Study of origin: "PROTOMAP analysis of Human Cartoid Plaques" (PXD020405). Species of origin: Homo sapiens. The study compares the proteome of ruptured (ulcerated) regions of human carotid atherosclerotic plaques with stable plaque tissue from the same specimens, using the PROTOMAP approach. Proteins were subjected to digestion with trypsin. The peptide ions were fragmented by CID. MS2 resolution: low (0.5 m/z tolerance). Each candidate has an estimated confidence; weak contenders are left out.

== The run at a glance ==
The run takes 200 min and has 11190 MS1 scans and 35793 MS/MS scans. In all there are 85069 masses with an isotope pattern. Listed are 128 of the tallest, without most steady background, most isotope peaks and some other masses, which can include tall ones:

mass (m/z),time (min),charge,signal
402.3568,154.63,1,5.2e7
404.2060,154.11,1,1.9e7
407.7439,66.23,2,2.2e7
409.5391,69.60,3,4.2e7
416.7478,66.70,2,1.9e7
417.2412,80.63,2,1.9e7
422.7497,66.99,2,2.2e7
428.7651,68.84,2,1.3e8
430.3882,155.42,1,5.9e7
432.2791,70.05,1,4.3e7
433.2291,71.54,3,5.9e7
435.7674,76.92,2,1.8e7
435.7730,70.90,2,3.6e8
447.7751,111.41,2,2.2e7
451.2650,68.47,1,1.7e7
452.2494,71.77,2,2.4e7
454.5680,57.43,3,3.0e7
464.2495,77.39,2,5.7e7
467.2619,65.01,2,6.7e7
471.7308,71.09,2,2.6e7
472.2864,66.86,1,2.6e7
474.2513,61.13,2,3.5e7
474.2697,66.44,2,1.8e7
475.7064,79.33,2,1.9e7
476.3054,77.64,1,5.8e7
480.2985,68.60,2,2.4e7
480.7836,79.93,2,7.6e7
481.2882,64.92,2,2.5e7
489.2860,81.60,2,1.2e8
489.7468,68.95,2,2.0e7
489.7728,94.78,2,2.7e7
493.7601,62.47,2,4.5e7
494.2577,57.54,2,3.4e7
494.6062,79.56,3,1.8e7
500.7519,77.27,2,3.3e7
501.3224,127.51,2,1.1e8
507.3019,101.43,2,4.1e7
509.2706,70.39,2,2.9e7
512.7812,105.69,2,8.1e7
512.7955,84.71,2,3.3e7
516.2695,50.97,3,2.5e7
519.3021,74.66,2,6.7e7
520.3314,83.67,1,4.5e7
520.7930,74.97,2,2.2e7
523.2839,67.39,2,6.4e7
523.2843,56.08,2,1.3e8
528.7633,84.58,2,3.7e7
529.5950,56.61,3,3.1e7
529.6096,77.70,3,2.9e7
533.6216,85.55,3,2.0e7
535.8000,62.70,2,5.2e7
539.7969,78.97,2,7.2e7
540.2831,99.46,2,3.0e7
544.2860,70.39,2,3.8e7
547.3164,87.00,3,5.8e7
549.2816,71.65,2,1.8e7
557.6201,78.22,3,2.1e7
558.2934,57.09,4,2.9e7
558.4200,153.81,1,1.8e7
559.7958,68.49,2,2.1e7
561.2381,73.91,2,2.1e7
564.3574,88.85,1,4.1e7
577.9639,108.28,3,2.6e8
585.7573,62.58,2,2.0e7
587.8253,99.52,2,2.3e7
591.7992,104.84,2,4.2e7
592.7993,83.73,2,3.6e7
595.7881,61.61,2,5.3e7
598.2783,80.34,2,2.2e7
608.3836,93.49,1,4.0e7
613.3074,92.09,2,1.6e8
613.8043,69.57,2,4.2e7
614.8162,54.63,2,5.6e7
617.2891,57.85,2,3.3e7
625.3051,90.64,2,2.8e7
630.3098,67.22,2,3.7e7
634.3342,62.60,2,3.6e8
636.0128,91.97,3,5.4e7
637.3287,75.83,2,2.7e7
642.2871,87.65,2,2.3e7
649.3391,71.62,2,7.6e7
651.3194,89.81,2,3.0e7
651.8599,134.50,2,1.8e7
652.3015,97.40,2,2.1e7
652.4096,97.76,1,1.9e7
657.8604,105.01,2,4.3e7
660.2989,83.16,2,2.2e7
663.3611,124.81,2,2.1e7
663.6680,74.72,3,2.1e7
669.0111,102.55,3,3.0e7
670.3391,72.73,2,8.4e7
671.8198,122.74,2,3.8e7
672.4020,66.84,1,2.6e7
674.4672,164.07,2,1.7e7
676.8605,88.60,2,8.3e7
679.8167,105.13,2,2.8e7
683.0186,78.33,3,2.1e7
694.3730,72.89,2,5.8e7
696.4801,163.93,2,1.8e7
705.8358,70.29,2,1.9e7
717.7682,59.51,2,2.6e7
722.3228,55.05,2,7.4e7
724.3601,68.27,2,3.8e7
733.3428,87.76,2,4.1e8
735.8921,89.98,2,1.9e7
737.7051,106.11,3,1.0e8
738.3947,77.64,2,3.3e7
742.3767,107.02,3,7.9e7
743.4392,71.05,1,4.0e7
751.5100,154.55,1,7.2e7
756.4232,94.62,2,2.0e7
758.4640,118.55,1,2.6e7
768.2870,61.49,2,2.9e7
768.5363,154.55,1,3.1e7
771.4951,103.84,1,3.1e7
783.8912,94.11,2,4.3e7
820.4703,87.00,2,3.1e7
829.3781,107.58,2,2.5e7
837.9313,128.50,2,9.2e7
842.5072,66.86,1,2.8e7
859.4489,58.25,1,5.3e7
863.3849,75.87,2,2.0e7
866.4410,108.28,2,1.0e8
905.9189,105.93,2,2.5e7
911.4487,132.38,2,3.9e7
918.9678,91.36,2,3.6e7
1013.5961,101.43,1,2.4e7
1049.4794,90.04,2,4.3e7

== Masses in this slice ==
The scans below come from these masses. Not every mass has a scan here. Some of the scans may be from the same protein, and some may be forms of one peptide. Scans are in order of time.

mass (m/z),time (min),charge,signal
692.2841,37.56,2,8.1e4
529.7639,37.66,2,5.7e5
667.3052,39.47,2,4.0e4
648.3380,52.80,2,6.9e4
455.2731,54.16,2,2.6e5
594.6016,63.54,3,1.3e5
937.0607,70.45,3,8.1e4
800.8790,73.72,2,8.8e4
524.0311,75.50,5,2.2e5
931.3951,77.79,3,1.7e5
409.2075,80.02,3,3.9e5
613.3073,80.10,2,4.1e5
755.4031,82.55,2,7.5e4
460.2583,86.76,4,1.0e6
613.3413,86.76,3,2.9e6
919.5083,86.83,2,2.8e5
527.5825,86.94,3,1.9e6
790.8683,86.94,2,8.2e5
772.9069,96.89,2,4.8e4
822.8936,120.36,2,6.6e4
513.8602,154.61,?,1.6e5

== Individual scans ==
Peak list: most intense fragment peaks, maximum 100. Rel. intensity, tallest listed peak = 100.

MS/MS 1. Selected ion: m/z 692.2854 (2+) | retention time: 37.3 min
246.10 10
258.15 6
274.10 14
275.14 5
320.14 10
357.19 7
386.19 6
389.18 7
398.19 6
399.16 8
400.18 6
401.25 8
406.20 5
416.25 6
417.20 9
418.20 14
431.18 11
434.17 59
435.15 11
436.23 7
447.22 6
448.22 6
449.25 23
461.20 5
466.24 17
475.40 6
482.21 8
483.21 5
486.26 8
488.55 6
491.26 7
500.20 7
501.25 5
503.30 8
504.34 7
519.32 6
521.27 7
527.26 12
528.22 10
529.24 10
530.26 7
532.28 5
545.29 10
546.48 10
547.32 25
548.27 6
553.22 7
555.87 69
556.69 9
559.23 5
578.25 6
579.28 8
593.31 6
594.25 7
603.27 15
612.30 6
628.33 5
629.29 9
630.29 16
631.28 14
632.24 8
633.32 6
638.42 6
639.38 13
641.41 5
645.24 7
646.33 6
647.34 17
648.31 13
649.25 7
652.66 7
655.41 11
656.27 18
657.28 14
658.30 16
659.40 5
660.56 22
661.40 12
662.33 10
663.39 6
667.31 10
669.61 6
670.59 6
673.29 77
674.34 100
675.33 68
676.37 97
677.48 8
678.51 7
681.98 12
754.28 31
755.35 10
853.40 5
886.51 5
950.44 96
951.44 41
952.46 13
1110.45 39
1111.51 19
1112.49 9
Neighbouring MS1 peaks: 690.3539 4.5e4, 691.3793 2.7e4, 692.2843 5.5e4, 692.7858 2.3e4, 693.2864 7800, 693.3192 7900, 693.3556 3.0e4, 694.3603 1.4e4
Annotated peaks: y3 +M(+15.99)C(+57.02)R (482.21), y4 +A (553.22), y5 +N (667.31), y6 +S (754.28), y7 +V (853.40), y8 +P (950.44), y9 +C(+57.02) (1110.45), y9²⁺ (555.87), b2 +C(+71.04)V (274.10), b3 +C(+57.02) (434.17), b5 +PV (630.29), b5-H2O (612.30), a2 (246.10), a3 (406.20), a4 (503.30), b3 M+1 (435.15), y6 M+1 (755.35), y8 M+1 (951.44), y9 M+1 (1111.51)
Matches:
* C(+71.04)VC(+57.02)PVSNAM(+15.99)C(+57.02)R	moderate, 75%

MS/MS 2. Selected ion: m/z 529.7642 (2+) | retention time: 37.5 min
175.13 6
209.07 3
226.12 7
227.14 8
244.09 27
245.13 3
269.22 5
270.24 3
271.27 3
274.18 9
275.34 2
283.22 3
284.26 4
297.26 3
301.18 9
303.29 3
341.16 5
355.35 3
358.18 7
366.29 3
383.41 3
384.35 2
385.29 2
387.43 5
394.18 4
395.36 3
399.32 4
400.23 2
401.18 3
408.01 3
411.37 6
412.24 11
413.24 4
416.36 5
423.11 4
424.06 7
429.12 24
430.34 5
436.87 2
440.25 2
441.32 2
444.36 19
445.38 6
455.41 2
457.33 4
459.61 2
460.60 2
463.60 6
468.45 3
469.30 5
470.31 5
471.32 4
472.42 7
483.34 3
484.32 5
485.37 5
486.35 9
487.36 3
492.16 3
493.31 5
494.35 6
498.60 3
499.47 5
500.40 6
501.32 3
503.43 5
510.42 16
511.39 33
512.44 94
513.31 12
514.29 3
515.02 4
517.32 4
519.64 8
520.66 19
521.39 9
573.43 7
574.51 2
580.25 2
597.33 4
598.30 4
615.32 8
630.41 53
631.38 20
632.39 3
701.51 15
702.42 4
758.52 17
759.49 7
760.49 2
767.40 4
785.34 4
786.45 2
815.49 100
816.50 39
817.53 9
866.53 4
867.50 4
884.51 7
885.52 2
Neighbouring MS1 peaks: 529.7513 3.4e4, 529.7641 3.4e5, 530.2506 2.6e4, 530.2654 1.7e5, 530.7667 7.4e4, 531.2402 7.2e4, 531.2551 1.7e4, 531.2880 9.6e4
Annotated peaks: y1 +R (175.13), y2 +V (274.18), y3 +L (387.43), y4 +G (444.36), y5 +E (573.43), y6 +G (630.41), y7 +A (701.51), y8 +G (758.52), y9 +G (815.49), b2 +DQ (244.09), b3 +G (301.18), b4 +G (358.18), b5 +A (429.12), b6 +G (486.35), b7 +E (615.32), b9 +GL (785.34), b10 +V (884.51), b2-H2O (226.12), b2-NH3 (227.14), b3-H2O (283.22), b4-NH3 (341.16), b5-NH3 (412.24), b7-H2O (597.33), b9-H2O (767.40), b10-H2O (866.53), parent-H2O²⁺ (520.66), b5-NH3 M+1 (413.24), y4 M+1 (445.38), b6 M+1 (487.36), y5 M+1 (574.51), y6 M+1 (631.38), y7 M+1 (702.42), y8 M+1 (759.49), b9 M+1 (786.45), y9 M+1 (816.50), b10 M+1 (885.52)
Matches:
* DQGGAGEGLVR	very strong, 99%

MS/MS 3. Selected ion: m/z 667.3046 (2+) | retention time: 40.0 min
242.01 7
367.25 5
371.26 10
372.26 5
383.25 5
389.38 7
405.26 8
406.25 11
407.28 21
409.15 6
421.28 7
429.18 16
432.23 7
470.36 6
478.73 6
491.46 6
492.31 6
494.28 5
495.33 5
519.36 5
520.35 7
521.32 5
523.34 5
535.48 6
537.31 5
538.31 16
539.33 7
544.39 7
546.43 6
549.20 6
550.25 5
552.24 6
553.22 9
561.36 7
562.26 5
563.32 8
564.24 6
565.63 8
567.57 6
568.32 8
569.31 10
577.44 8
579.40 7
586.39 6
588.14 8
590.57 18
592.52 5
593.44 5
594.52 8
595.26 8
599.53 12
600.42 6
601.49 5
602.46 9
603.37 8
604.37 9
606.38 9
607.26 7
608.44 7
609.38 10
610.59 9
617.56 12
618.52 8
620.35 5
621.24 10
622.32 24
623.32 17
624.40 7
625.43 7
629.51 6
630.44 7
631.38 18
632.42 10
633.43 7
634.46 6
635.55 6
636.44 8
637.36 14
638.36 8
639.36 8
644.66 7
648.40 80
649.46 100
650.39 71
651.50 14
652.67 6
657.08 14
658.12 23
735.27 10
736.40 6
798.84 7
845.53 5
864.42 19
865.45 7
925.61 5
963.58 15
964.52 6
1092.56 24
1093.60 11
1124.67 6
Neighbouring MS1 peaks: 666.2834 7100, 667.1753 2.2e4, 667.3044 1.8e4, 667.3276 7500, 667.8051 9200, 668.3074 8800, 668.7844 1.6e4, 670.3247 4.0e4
Annotated peaks: y3 +EQR (432.23), y5 +C(+57.02)E(+14.02) (735.27), y6 +E (864.42), y7 +V (963.58), y8 +E (1092.56), b3 +LQE (371.26), b4 +V (470.36), b5 +E (599.53), y5 M+1 (736.40), y6 M+1 (865.45), y7 M+1 (964.52), y8 M+1 (1093.60)
Matches:
* LQEVEC(+57.02)E(+14.02)EQR	very weak, 15%
* LQEVE(+14.02)C(+57.02)EEQR	very weak, 15%
* LQEVEC(+57.02)EE(+14.02)QR	very weak, 5%
The fragments leave the site open.

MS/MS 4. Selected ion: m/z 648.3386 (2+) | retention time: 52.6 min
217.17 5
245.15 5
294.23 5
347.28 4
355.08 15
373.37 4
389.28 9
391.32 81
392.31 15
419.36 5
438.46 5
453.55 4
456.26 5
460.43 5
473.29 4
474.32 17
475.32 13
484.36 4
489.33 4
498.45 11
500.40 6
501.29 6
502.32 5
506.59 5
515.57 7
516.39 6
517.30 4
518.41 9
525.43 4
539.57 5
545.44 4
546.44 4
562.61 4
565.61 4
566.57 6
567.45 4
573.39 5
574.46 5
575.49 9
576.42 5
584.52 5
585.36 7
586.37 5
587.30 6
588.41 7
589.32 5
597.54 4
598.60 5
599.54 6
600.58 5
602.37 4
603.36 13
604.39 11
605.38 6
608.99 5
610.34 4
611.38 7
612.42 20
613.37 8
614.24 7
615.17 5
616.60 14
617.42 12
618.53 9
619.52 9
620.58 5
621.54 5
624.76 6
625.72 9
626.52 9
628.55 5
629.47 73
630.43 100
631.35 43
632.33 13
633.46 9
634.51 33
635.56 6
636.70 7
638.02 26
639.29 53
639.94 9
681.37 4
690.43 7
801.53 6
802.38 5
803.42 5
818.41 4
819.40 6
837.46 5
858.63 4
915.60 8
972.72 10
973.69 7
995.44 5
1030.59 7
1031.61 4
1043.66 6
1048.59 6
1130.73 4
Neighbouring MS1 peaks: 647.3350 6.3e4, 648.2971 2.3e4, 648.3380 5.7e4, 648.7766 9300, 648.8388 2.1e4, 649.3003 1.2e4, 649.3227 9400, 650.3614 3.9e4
Annotated peaks: y3 +VTK (347.28), y4 +I (460.43), y5 +Q (588.41), y7 +NV (801.53), y8 +G (858.63), y9 +G (915.60), y10 +G (972.72), y11 +A (1043.66), y12 +S (1130.73), b11 (1048.59), b12²⁺ +T (575.49), b9-H2O (818.41), b9-NH3 (819.40), b11-H2O (1030.59), parent-H2O²⁺ (639.29), y10 M+1 (973.69)
Matches:
* (+27.99)-HSAGGGNVQIVTK	moderate, 70%
* HS(+27.99)AGGGNVQIVTK	very weak, 15%
The fragments leave the site open.

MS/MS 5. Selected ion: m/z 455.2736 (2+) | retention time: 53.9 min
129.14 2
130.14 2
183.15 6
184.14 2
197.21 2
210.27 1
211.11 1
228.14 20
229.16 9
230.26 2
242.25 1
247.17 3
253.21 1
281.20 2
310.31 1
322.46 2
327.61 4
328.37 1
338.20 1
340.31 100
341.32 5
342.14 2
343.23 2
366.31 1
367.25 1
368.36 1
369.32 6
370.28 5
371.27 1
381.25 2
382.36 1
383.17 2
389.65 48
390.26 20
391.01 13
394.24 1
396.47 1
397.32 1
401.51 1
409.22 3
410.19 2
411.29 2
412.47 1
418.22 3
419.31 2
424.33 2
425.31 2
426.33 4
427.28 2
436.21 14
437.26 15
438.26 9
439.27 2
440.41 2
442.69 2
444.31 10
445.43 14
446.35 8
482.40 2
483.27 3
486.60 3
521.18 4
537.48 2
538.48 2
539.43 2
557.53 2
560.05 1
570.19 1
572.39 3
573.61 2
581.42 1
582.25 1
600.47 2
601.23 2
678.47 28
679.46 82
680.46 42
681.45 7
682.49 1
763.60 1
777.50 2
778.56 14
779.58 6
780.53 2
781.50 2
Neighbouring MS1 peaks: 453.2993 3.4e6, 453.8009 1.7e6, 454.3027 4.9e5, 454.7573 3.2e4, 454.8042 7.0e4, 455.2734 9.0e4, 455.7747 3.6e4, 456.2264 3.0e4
Annotated peaks: b3 +KTL (343.23), b5 +EK (600.47), a4 (444.31), a5 (572.39)
Matches:
* KTLEKYK	strong, 90%

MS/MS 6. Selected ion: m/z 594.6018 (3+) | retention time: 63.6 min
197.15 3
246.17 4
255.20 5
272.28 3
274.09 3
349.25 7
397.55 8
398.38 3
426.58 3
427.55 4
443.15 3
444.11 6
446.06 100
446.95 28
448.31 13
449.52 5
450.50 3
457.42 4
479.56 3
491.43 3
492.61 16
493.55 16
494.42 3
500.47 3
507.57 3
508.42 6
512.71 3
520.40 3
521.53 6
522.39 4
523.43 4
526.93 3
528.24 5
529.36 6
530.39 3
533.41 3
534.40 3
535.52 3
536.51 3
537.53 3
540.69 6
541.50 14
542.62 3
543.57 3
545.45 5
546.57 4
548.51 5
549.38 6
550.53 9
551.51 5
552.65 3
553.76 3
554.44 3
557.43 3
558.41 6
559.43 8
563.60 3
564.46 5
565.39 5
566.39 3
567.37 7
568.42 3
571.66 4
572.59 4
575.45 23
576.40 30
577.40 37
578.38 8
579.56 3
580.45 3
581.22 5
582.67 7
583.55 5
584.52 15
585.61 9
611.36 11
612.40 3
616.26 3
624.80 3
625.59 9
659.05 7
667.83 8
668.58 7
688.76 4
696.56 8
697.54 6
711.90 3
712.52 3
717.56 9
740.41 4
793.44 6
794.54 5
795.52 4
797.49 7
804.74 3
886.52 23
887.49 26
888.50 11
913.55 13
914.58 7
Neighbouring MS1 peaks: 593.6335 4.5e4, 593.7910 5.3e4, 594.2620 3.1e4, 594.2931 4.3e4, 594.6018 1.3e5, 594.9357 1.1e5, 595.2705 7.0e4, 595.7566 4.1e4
Annotated peaks: y2 +C(+57.02)R(+14.02) (349.25), y3 +V (448.31), y4 +Y (611.36), y5 +E (740.41), b13²⁺ (717.56), y10-H2O²⁺ (576.40), b11-H2O²⁺ (577.40), y4 M+1 (612.40)
Matches:
* LHQM(+15.99)SVADSGEYVC(+57.02)R(+14.02)	strong, 90%

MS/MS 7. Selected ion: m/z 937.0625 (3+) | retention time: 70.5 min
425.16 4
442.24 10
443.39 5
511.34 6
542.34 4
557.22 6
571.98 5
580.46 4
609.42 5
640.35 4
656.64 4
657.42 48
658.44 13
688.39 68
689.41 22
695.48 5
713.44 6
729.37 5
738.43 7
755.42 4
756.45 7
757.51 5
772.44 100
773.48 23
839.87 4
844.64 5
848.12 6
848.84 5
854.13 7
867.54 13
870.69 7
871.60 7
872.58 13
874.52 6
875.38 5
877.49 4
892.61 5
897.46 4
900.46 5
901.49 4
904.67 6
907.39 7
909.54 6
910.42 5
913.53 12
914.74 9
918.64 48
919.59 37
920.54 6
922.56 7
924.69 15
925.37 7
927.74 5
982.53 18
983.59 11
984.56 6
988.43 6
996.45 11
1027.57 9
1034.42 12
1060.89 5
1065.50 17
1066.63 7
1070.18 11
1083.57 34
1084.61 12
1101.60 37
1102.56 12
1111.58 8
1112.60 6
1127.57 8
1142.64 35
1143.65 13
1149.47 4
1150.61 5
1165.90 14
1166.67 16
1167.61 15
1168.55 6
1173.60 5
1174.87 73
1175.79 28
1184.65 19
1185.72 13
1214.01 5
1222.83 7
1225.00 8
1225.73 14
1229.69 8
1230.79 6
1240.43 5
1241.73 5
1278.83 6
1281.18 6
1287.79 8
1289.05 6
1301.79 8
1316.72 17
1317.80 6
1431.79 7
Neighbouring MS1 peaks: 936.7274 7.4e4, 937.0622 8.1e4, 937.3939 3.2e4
Annotated peaks: y5 (609.42), y6 +E (738.43), y7 +E (867.54), y8 +D (982.53), y9 +E (1111.58), y10 +E (1240.43), y20²⁺ (1174.87), y21²⁺ +T (1225.00), y22²⁺ +Q (1289.05), b5 (557.22), b15²⁺ (848.84), b16²⁺ +E (913.53), b20²⁺ (1173.60), b22²⁺ +VE (1287.79), b4-H2O (442.24), y9 M+1 (1112.60)
Matches:
* ETQTPLATHQSEEDEEDEEM(+15.99)VESK selected as M+2	very strong, 99%

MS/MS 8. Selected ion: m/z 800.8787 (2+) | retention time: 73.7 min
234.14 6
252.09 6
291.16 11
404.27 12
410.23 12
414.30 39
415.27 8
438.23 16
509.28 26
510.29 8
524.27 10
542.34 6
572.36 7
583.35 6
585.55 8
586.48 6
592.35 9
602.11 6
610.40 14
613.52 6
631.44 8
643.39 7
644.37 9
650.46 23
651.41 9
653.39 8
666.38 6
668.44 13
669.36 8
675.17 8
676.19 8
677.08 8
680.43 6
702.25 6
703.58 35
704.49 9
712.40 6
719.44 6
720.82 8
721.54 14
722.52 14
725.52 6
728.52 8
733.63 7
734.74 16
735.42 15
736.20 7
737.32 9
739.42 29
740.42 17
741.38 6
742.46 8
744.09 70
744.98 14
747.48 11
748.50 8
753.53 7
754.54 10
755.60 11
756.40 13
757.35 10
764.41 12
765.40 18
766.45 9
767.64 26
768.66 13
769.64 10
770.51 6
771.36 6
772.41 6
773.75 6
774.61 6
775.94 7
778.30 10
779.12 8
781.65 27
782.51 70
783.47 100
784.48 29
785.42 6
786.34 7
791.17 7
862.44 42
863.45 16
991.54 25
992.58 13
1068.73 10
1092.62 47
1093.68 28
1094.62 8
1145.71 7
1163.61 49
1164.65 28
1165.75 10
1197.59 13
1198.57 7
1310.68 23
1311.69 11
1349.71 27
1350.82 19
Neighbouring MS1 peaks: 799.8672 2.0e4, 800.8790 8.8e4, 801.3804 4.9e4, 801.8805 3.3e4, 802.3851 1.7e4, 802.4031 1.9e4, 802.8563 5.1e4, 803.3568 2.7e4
Annotated peaks: y3 +GSK (291.16), y4 +L (404.27), y6 +QV (631.44), y8 +GC(+71.04) (862.44), y9 +E (991.54), y10 +T (1092.62), y11 +A (1163.61), y12 +W (1349.71), y13²⁺ +H (744.09), b3 +GGH (252.09), b4 +W (438.23), b5 +A (509.28), b6 +T (610.40), b7 +E (739.42), b11 (1197.59), b12 +L (1310.68), y11-H2O (1145.71), b6-H2O (592.35), b8-H2O (778.30), a4 (410.23), b5 M+1 (510.29), b7 M+1 (740.42), y8 M+1 (863.45), y9 M+1 (992.58), y10 M+1 (1093.68), y11 M+1 (1164.65), b11 M+1 (1198.57), b12 M+1 (1311.69), y12 M+1 (1350.82)
Matches:
* GGHWATEGC(+71.04)QVLGSK	moderate, 70%

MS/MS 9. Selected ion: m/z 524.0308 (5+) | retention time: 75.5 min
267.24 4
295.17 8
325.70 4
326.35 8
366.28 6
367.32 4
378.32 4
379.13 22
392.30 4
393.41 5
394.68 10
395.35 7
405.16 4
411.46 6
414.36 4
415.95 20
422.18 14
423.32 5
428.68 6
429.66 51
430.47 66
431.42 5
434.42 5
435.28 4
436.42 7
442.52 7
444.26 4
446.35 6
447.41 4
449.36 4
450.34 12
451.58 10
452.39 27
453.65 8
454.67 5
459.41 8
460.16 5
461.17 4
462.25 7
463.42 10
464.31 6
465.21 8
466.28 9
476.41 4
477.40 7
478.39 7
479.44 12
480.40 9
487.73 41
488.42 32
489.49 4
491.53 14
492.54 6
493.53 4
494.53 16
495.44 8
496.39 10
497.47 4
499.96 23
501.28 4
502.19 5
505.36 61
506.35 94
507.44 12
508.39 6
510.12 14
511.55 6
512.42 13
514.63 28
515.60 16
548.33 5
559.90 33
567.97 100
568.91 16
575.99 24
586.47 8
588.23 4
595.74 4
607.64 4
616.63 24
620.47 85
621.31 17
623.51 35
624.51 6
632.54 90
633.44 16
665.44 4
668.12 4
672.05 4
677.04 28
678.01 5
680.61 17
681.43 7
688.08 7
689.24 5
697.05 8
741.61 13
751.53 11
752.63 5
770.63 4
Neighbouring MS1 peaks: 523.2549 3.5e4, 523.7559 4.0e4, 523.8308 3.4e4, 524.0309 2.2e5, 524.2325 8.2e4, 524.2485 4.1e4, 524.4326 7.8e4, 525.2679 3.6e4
Annotated peaks: nothing assigned
Matches: no confident match

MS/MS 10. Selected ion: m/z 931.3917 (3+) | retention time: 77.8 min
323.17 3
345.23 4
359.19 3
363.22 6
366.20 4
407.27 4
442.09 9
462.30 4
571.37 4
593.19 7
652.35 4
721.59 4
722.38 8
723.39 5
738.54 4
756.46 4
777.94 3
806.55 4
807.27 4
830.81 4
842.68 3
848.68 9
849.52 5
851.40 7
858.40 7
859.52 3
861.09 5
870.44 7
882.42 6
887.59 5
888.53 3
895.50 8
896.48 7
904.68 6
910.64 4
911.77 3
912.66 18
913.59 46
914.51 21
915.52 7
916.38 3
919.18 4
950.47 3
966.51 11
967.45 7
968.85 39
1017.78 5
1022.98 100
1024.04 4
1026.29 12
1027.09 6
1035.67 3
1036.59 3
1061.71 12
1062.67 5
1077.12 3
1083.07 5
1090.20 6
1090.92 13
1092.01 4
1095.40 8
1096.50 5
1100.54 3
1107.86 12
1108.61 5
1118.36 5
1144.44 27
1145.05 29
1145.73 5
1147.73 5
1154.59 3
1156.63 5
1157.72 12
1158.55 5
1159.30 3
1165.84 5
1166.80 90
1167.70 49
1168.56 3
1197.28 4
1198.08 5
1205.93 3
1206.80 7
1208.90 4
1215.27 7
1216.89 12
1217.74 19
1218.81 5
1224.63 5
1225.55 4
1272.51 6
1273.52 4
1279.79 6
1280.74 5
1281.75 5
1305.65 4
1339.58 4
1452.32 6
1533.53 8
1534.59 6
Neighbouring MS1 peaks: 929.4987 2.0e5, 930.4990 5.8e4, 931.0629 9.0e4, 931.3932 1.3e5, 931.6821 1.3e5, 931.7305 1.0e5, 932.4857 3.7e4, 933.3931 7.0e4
Annotated peaks: y3 +ESK (363.22), y4 +V (462.30), y5 +M (593.19), y6 +E (722.38), y7 +E (851.40), y8 +D (966.51), y9 +E (1095.40), y10 +E (1224.63), y11 +D (1339.58), y17²⁺ (1026.29), y18²⁺ +A (1061.71), y20²⁺ +PL (1166.80), y21²⁺ +T (1217.74), y22²⁺ +Q (1281.75), b3 +ETQ (359.19), b16²⁺ (913.59), y3-H2O (345.23), b4-H2O (442.09), b6-H2O (652.35), y8 M+1 (967.45), y9 M+1 (1096.50), y10 M+1 (1225.55)
Matches:
* ETQTPLATHQ(+0.98)SEEDEEDEEMVESK	strong, 85%

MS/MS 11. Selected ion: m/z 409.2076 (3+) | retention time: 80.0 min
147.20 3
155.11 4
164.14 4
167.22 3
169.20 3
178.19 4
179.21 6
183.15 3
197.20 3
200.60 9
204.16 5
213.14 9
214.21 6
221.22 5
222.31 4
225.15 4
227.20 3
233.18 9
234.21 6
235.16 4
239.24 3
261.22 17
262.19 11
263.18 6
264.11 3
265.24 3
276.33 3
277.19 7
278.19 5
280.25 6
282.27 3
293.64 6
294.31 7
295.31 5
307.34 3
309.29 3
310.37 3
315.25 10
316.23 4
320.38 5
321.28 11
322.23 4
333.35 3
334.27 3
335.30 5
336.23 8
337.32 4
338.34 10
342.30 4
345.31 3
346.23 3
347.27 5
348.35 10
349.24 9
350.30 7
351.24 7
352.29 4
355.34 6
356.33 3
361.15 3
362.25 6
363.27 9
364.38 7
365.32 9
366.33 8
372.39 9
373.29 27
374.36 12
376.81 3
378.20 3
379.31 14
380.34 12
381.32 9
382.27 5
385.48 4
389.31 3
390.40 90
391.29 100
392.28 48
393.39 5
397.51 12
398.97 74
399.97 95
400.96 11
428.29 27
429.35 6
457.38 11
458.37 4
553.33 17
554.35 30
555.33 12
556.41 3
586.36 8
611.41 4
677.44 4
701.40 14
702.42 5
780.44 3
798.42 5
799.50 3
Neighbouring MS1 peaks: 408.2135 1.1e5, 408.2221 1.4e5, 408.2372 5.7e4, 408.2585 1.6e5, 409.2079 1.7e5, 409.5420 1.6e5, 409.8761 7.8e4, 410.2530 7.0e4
Annotated peaks: y1 +K (147.20), y2 +F (294.31), y3 +Y (457.38), y4 +E (586.36), y5 +D (701.40), y6 +P (798.42), y6²⁺ (399.97), b3 +ISN (315.25), b4 +I (428.29), b4 M+1 (429.35), y3 M+1 (458.37), y5 M+1 (702.42), y6 M+1 (799.50)
Matches:
* ISNIPDEYFK	very strong, 99%

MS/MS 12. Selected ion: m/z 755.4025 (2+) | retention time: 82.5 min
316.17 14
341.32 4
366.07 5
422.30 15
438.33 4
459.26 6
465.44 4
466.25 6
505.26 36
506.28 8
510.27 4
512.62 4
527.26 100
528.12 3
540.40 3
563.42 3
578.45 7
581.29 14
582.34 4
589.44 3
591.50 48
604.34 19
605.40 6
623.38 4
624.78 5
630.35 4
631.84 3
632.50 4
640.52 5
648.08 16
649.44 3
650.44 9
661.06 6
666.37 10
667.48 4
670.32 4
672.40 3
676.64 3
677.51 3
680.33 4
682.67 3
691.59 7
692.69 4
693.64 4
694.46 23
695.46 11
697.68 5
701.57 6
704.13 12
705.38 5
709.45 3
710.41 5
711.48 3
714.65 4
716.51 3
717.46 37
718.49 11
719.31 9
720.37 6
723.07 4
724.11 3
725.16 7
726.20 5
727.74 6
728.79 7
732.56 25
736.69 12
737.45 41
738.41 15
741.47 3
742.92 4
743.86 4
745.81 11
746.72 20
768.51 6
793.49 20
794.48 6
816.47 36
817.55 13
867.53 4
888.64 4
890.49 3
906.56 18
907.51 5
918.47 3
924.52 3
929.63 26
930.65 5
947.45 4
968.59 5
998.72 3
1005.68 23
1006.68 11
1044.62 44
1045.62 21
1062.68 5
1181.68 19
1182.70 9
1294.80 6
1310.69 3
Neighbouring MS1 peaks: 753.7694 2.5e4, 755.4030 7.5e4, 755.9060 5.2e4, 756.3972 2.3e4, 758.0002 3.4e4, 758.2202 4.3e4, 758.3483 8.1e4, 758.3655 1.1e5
Annotated peaks: y5 (505.26), y6 +V (604.34), y7 +L (717.46), y8 +V (816.47), y9 +I (929.63), y10 +D (1044.62), y11 +H (1181.68), y11²⁺ (591.50), y12 +I (1294.80), y12²⁺ (648.08), b4 (466.25), b5 +D (581.29), b6 +I (694.46), b7 +V (793.49), b8 +L (906.56), b9 +V (1005.68), b10 +G (1062.68), b8-H2O (888.64), a4 (438.33), a6 (666.37), parent-H2O²⁺ (746.72), y5 M+1 (506.28), b5 M+1 (582.34), y6 M+1 (605.40), b6 M+1 (695.46), y7 M+1 (718.49), b7 M+1 (794.48), y8 M+1 (817.55), b8 M+1 (907.51), y9 M+1 (930.65), b9 M+1 (1006.68), y11 M+1 (1182.70)
Matches:
* SQIHDIVLVGGS(+27.99)TR	moderate, 65%
* SQIHDIVLVGGST(+27.99)R	very weak, 20%
The fragments leave the site open.

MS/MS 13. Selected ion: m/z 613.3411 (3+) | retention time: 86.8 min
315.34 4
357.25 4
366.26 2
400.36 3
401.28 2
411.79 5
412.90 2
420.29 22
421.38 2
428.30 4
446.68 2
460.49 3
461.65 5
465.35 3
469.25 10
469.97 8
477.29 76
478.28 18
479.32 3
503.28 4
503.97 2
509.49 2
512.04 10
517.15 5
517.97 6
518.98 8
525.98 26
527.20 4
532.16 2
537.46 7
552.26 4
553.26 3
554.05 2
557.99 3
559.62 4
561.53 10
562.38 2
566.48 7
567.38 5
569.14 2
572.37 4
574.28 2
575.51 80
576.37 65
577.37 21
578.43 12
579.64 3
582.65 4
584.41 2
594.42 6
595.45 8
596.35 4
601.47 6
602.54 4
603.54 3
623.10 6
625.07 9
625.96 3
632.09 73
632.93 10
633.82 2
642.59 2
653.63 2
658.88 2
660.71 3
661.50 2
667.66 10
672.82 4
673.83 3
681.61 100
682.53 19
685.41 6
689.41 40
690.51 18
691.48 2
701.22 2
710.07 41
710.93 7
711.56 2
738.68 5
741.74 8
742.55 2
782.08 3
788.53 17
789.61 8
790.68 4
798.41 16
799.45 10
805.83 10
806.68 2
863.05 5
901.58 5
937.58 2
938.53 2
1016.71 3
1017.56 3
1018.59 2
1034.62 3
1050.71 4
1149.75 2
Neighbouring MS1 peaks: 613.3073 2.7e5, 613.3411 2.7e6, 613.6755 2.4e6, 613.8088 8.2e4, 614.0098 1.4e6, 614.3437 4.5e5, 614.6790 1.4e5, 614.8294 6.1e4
Annotated peaks: y4 (420.29), y5 +G (477.29), y6 +V (576.37), y7 +L (689.41), y8 +V (788.53), y9 +I (901.58), y10 +D (1016.71), y14²⁺ (741.74), y15²⁺ +K (805.83), y16²⁺ +D (863.05), b3 +LDK (357.25), b5 +SQ (572.37), b6 +I (685.41), b8 +HD (937.58), b8²⁺ (469.25), b9²⁺ +I (525.98), b10 +V (1149.75), b10²⁺ (575.51), b11²⁺ +L (632.09), b12²⁺ +V (681.61), b13²⁺ +G (710.07), y12-H2O²⁺ (625.07), y4 M+1 (421.38), y5 M+1 (478.28), y7 M+1 (690.51), y8 M+1 (789.61)
Matches:
* LDKSQIHDIVLVGGSTR	very strong, 99%

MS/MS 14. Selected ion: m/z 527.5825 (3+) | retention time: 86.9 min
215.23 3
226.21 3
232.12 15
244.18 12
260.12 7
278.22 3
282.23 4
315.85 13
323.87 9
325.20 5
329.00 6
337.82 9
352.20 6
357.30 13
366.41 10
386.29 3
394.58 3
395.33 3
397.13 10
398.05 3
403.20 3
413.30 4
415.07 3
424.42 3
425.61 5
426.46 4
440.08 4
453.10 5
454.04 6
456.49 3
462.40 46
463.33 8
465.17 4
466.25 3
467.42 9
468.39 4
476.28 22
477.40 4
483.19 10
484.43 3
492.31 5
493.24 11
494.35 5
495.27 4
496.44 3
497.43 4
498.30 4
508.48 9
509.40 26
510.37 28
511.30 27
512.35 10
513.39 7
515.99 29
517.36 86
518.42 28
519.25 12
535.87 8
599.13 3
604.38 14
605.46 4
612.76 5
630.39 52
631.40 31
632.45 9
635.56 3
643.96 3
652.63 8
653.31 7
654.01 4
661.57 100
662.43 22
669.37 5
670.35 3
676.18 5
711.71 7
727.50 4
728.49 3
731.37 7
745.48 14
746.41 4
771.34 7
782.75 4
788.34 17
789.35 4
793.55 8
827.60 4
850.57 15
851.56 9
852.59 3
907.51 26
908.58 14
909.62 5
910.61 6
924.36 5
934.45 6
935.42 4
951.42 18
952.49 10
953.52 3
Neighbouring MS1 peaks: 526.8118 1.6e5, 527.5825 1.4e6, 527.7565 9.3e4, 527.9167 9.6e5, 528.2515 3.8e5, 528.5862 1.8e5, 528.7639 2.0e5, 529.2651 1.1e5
Annotated peaks: y2 +PK (244.18), y3 +L (357.30), y4 +C(+57.02) (517.36), y5 +L (630.39), y5²⁺ (315.85), y6 +Y (793.55), y6²⁺ (397.13), y7 +G (850.57), y8 +G (907.51), y11²⁺ +NHY (661.57), b2 +C(+57.02)V (260.12), b5²⁺ +NHY (337.82), b6 +G (731.37), b6²⁺ (366.41), b7 +G (788.34), b8 +Y (951.42), b8²⁺ (476.28), b11²⁺ +LC(+57.02)L (669.37), y2-H2O (226.21), b4-H2O (493.24), b8-H2O²⁺ (467.42), a2 (232.12), b4-H2O M+1 (494.35), y4 M+1 (518.42), b7 M+1 (789.35), y7 M+1 (851.56), y8 M+1 (908.58), b8 M+1 (952.49)
Matches:
* C(+57.02)VNHYGGYLC(+57.02)LPK	very strong, 99%

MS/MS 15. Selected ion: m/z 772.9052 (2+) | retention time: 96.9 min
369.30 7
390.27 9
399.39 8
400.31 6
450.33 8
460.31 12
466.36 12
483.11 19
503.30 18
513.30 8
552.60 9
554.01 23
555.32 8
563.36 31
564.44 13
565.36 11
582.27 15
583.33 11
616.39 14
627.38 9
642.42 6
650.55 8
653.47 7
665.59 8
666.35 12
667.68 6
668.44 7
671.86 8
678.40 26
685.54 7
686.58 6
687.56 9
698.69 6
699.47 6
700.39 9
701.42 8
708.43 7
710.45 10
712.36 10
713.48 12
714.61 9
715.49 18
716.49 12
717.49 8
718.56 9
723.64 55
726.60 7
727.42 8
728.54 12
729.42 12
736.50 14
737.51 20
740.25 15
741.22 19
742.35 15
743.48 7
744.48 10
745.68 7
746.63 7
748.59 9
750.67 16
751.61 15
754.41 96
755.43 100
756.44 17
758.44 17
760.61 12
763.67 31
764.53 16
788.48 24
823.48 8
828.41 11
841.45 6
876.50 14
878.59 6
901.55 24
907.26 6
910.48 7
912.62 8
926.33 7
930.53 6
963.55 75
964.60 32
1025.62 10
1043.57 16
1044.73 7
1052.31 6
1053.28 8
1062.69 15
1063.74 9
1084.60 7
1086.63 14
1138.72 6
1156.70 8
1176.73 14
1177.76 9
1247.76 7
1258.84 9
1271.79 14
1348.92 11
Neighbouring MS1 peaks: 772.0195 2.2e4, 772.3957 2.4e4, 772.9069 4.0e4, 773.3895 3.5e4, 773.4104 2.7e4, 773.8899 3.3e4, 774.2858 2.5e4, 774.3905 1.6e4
Annotated peaks: y3 +TC(+57.02)R(+14.02) (450.33), y4 +L (563.36), y5 +D (678.40), y7 +VV (876.50), y8 +S (963.55), y9 +V (1062.69), y10 +N (1176.73), y11 +A (1247.76), y12 +T (1348.92), y13²⁺ +P (723.64), b4 (369.30), b5 +N (483.11), b6 +V (582.27), b5-NH3 (466.36), parent-H2O²⁺ (763.67), y8 M+1 (964.60), y9 M+1 (1063.74), y10 M+1 (1177.76)
Matches:
* VPTANVSVVDLTC(+57.02)R(+14.02)	moderate, 70%
* VPTANVSVVD(+14.02)LTC(+57.02)R	very weak, 15%
The fragments leave the site open.

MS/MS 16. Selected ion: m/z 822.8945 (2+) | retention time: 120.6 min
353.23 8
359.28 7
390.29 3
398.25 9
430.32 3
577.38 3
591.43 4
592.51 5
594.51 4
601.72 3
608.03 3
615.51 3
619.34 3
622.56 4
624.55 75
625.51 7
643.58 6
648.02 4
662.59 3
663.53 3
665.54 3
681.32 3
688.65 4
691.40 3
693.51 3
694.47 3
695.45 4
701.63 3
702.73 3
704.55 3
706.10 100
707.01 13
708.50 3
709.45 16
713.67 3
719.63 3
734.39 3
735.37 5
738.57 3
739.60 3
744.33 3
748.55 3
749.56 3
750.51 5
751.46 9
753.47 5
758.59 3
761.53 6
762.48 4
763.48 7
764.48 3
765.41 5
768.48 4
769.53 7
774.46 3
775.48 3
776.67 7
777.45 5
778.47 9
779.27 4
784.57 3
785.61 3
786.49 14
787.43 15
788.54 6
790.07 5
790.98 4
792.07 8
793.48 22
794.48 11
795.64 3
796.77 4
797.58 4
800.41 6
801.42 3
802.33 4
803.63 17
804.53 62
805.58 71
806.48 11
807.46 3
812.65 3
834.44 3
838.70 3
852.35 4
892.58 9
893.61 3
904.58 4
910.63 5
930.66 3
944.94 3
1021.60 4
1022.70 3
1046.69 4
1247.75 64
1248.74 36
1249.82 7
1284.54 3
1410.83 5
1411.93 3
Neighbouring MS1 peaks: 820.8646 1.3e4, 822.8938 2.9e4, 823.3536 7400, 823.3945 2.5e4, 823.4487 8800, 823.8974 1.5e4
Annotated peaks: y5 (591.43), y7 +S(+27.99)S (793.48), y8 +V (892.58), y9 +E (1021.60), y11 +PE (1247.75), y11²⁺ (624.55), y12 +Y (1410.83), y12²⁺ (706.10), b3 +SFY (398.25), b6 +PEE (753.47), b11 (1284.54), y7-H2O (775.48), b6-H2O (735.37), b7-H2O (834.44), y7 M+1 (794.48), y8 M+1 (893.61), y9 M+1 (1022.70), y11 M+1 (1248.74), y12 M+1 (1411.93)
Matches:
* SFYPEEVS(+27.99)SMVLTK	weak, 55%
* SFYPEEVSS(+27.99)MVLTK	very weak, 30%
The fragments leave the site open.

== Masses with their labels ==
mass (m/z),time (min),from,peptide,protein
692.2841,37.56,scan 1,C(+71.04)VC(+57.02)PVSNAM(+15.99)C(+57.02)R (uncertain),"EFEMP1, if the peptide is right"
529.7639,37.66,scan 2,DQGGAGEGLVR,MAP2
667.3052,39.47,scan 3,LQEVEC(+57.02)E(+14.02)EQR (only a guess),"SNX1, if the peptide is right"
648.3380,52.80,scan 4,(+27.99)-HSAGGGNVQIVTK (site uncertain),a variant or close relative of MAP2
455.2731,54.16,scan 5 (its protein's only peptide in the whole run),KTLEKYK,SHCBP1L (rests on one peptide)
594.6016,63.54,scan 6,LHQM(+15.99)SVADSGEYVC(+57.02)R(+14.02),HSPG2
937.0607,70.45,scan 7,ETQTPLATHQSEEDEEDEEM(+15.99)VESK selected as M+2,DYNC1I1
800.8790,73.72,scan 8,GGHWATEGC(+71.04)QVLGSK (uncertain),"ADGRE5, if the peptide is right"
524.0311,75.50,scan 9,unknown,-
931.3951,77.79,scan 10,ETQTPLATHQ(+0.98)SEEDEEDEEMVESK,DYNC1I1
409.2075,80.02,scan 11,ISNIPDEYFK,LUM
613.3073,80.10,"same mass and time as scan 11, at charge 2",ISNIPDEYFK,LUM
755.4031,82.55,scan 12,SQIHDIVLVGGS(+27.99)TR (site uncertain),HSPA8
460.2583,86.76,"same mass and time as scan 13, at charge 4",LDKSQIHDIVLVGGSTR,HSPA8
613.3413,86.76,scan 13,LDKSQIHDIVLVGGSTR,HSPA8
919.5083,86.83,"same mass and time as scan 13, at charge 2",LDKSQIHDIVLVGGSTR,HSPA8
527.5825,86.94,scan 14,C(+57.02)VNHYGGYLC(+57.02)LPK,EFEMP1
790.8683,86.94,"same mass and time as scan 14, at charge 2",C(+57.02)VNHYGGYLC(+57.02)LPK,EFEMP1
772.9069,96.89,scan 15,VPTANVSVVDLTC(+57.02)R(+14.02) (site uncertain),GAPDH
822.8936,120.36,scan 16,SFYPEEVS(+27.99)SMVLTK (site uncertain),HSPA8
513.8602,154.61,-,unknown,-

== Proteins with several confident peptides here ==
- Scans 2 and 4: 2 peptides of Microtubule-associated protein 2 (MAP2, P11137) or of its close relatives.
- Scans 12, 13 and 16: 3 peptides of Heat shock cognate 71 kDa protein (HSPA8, P11142). These scans cover residues 113-126 and 326-342 of its 646 residues.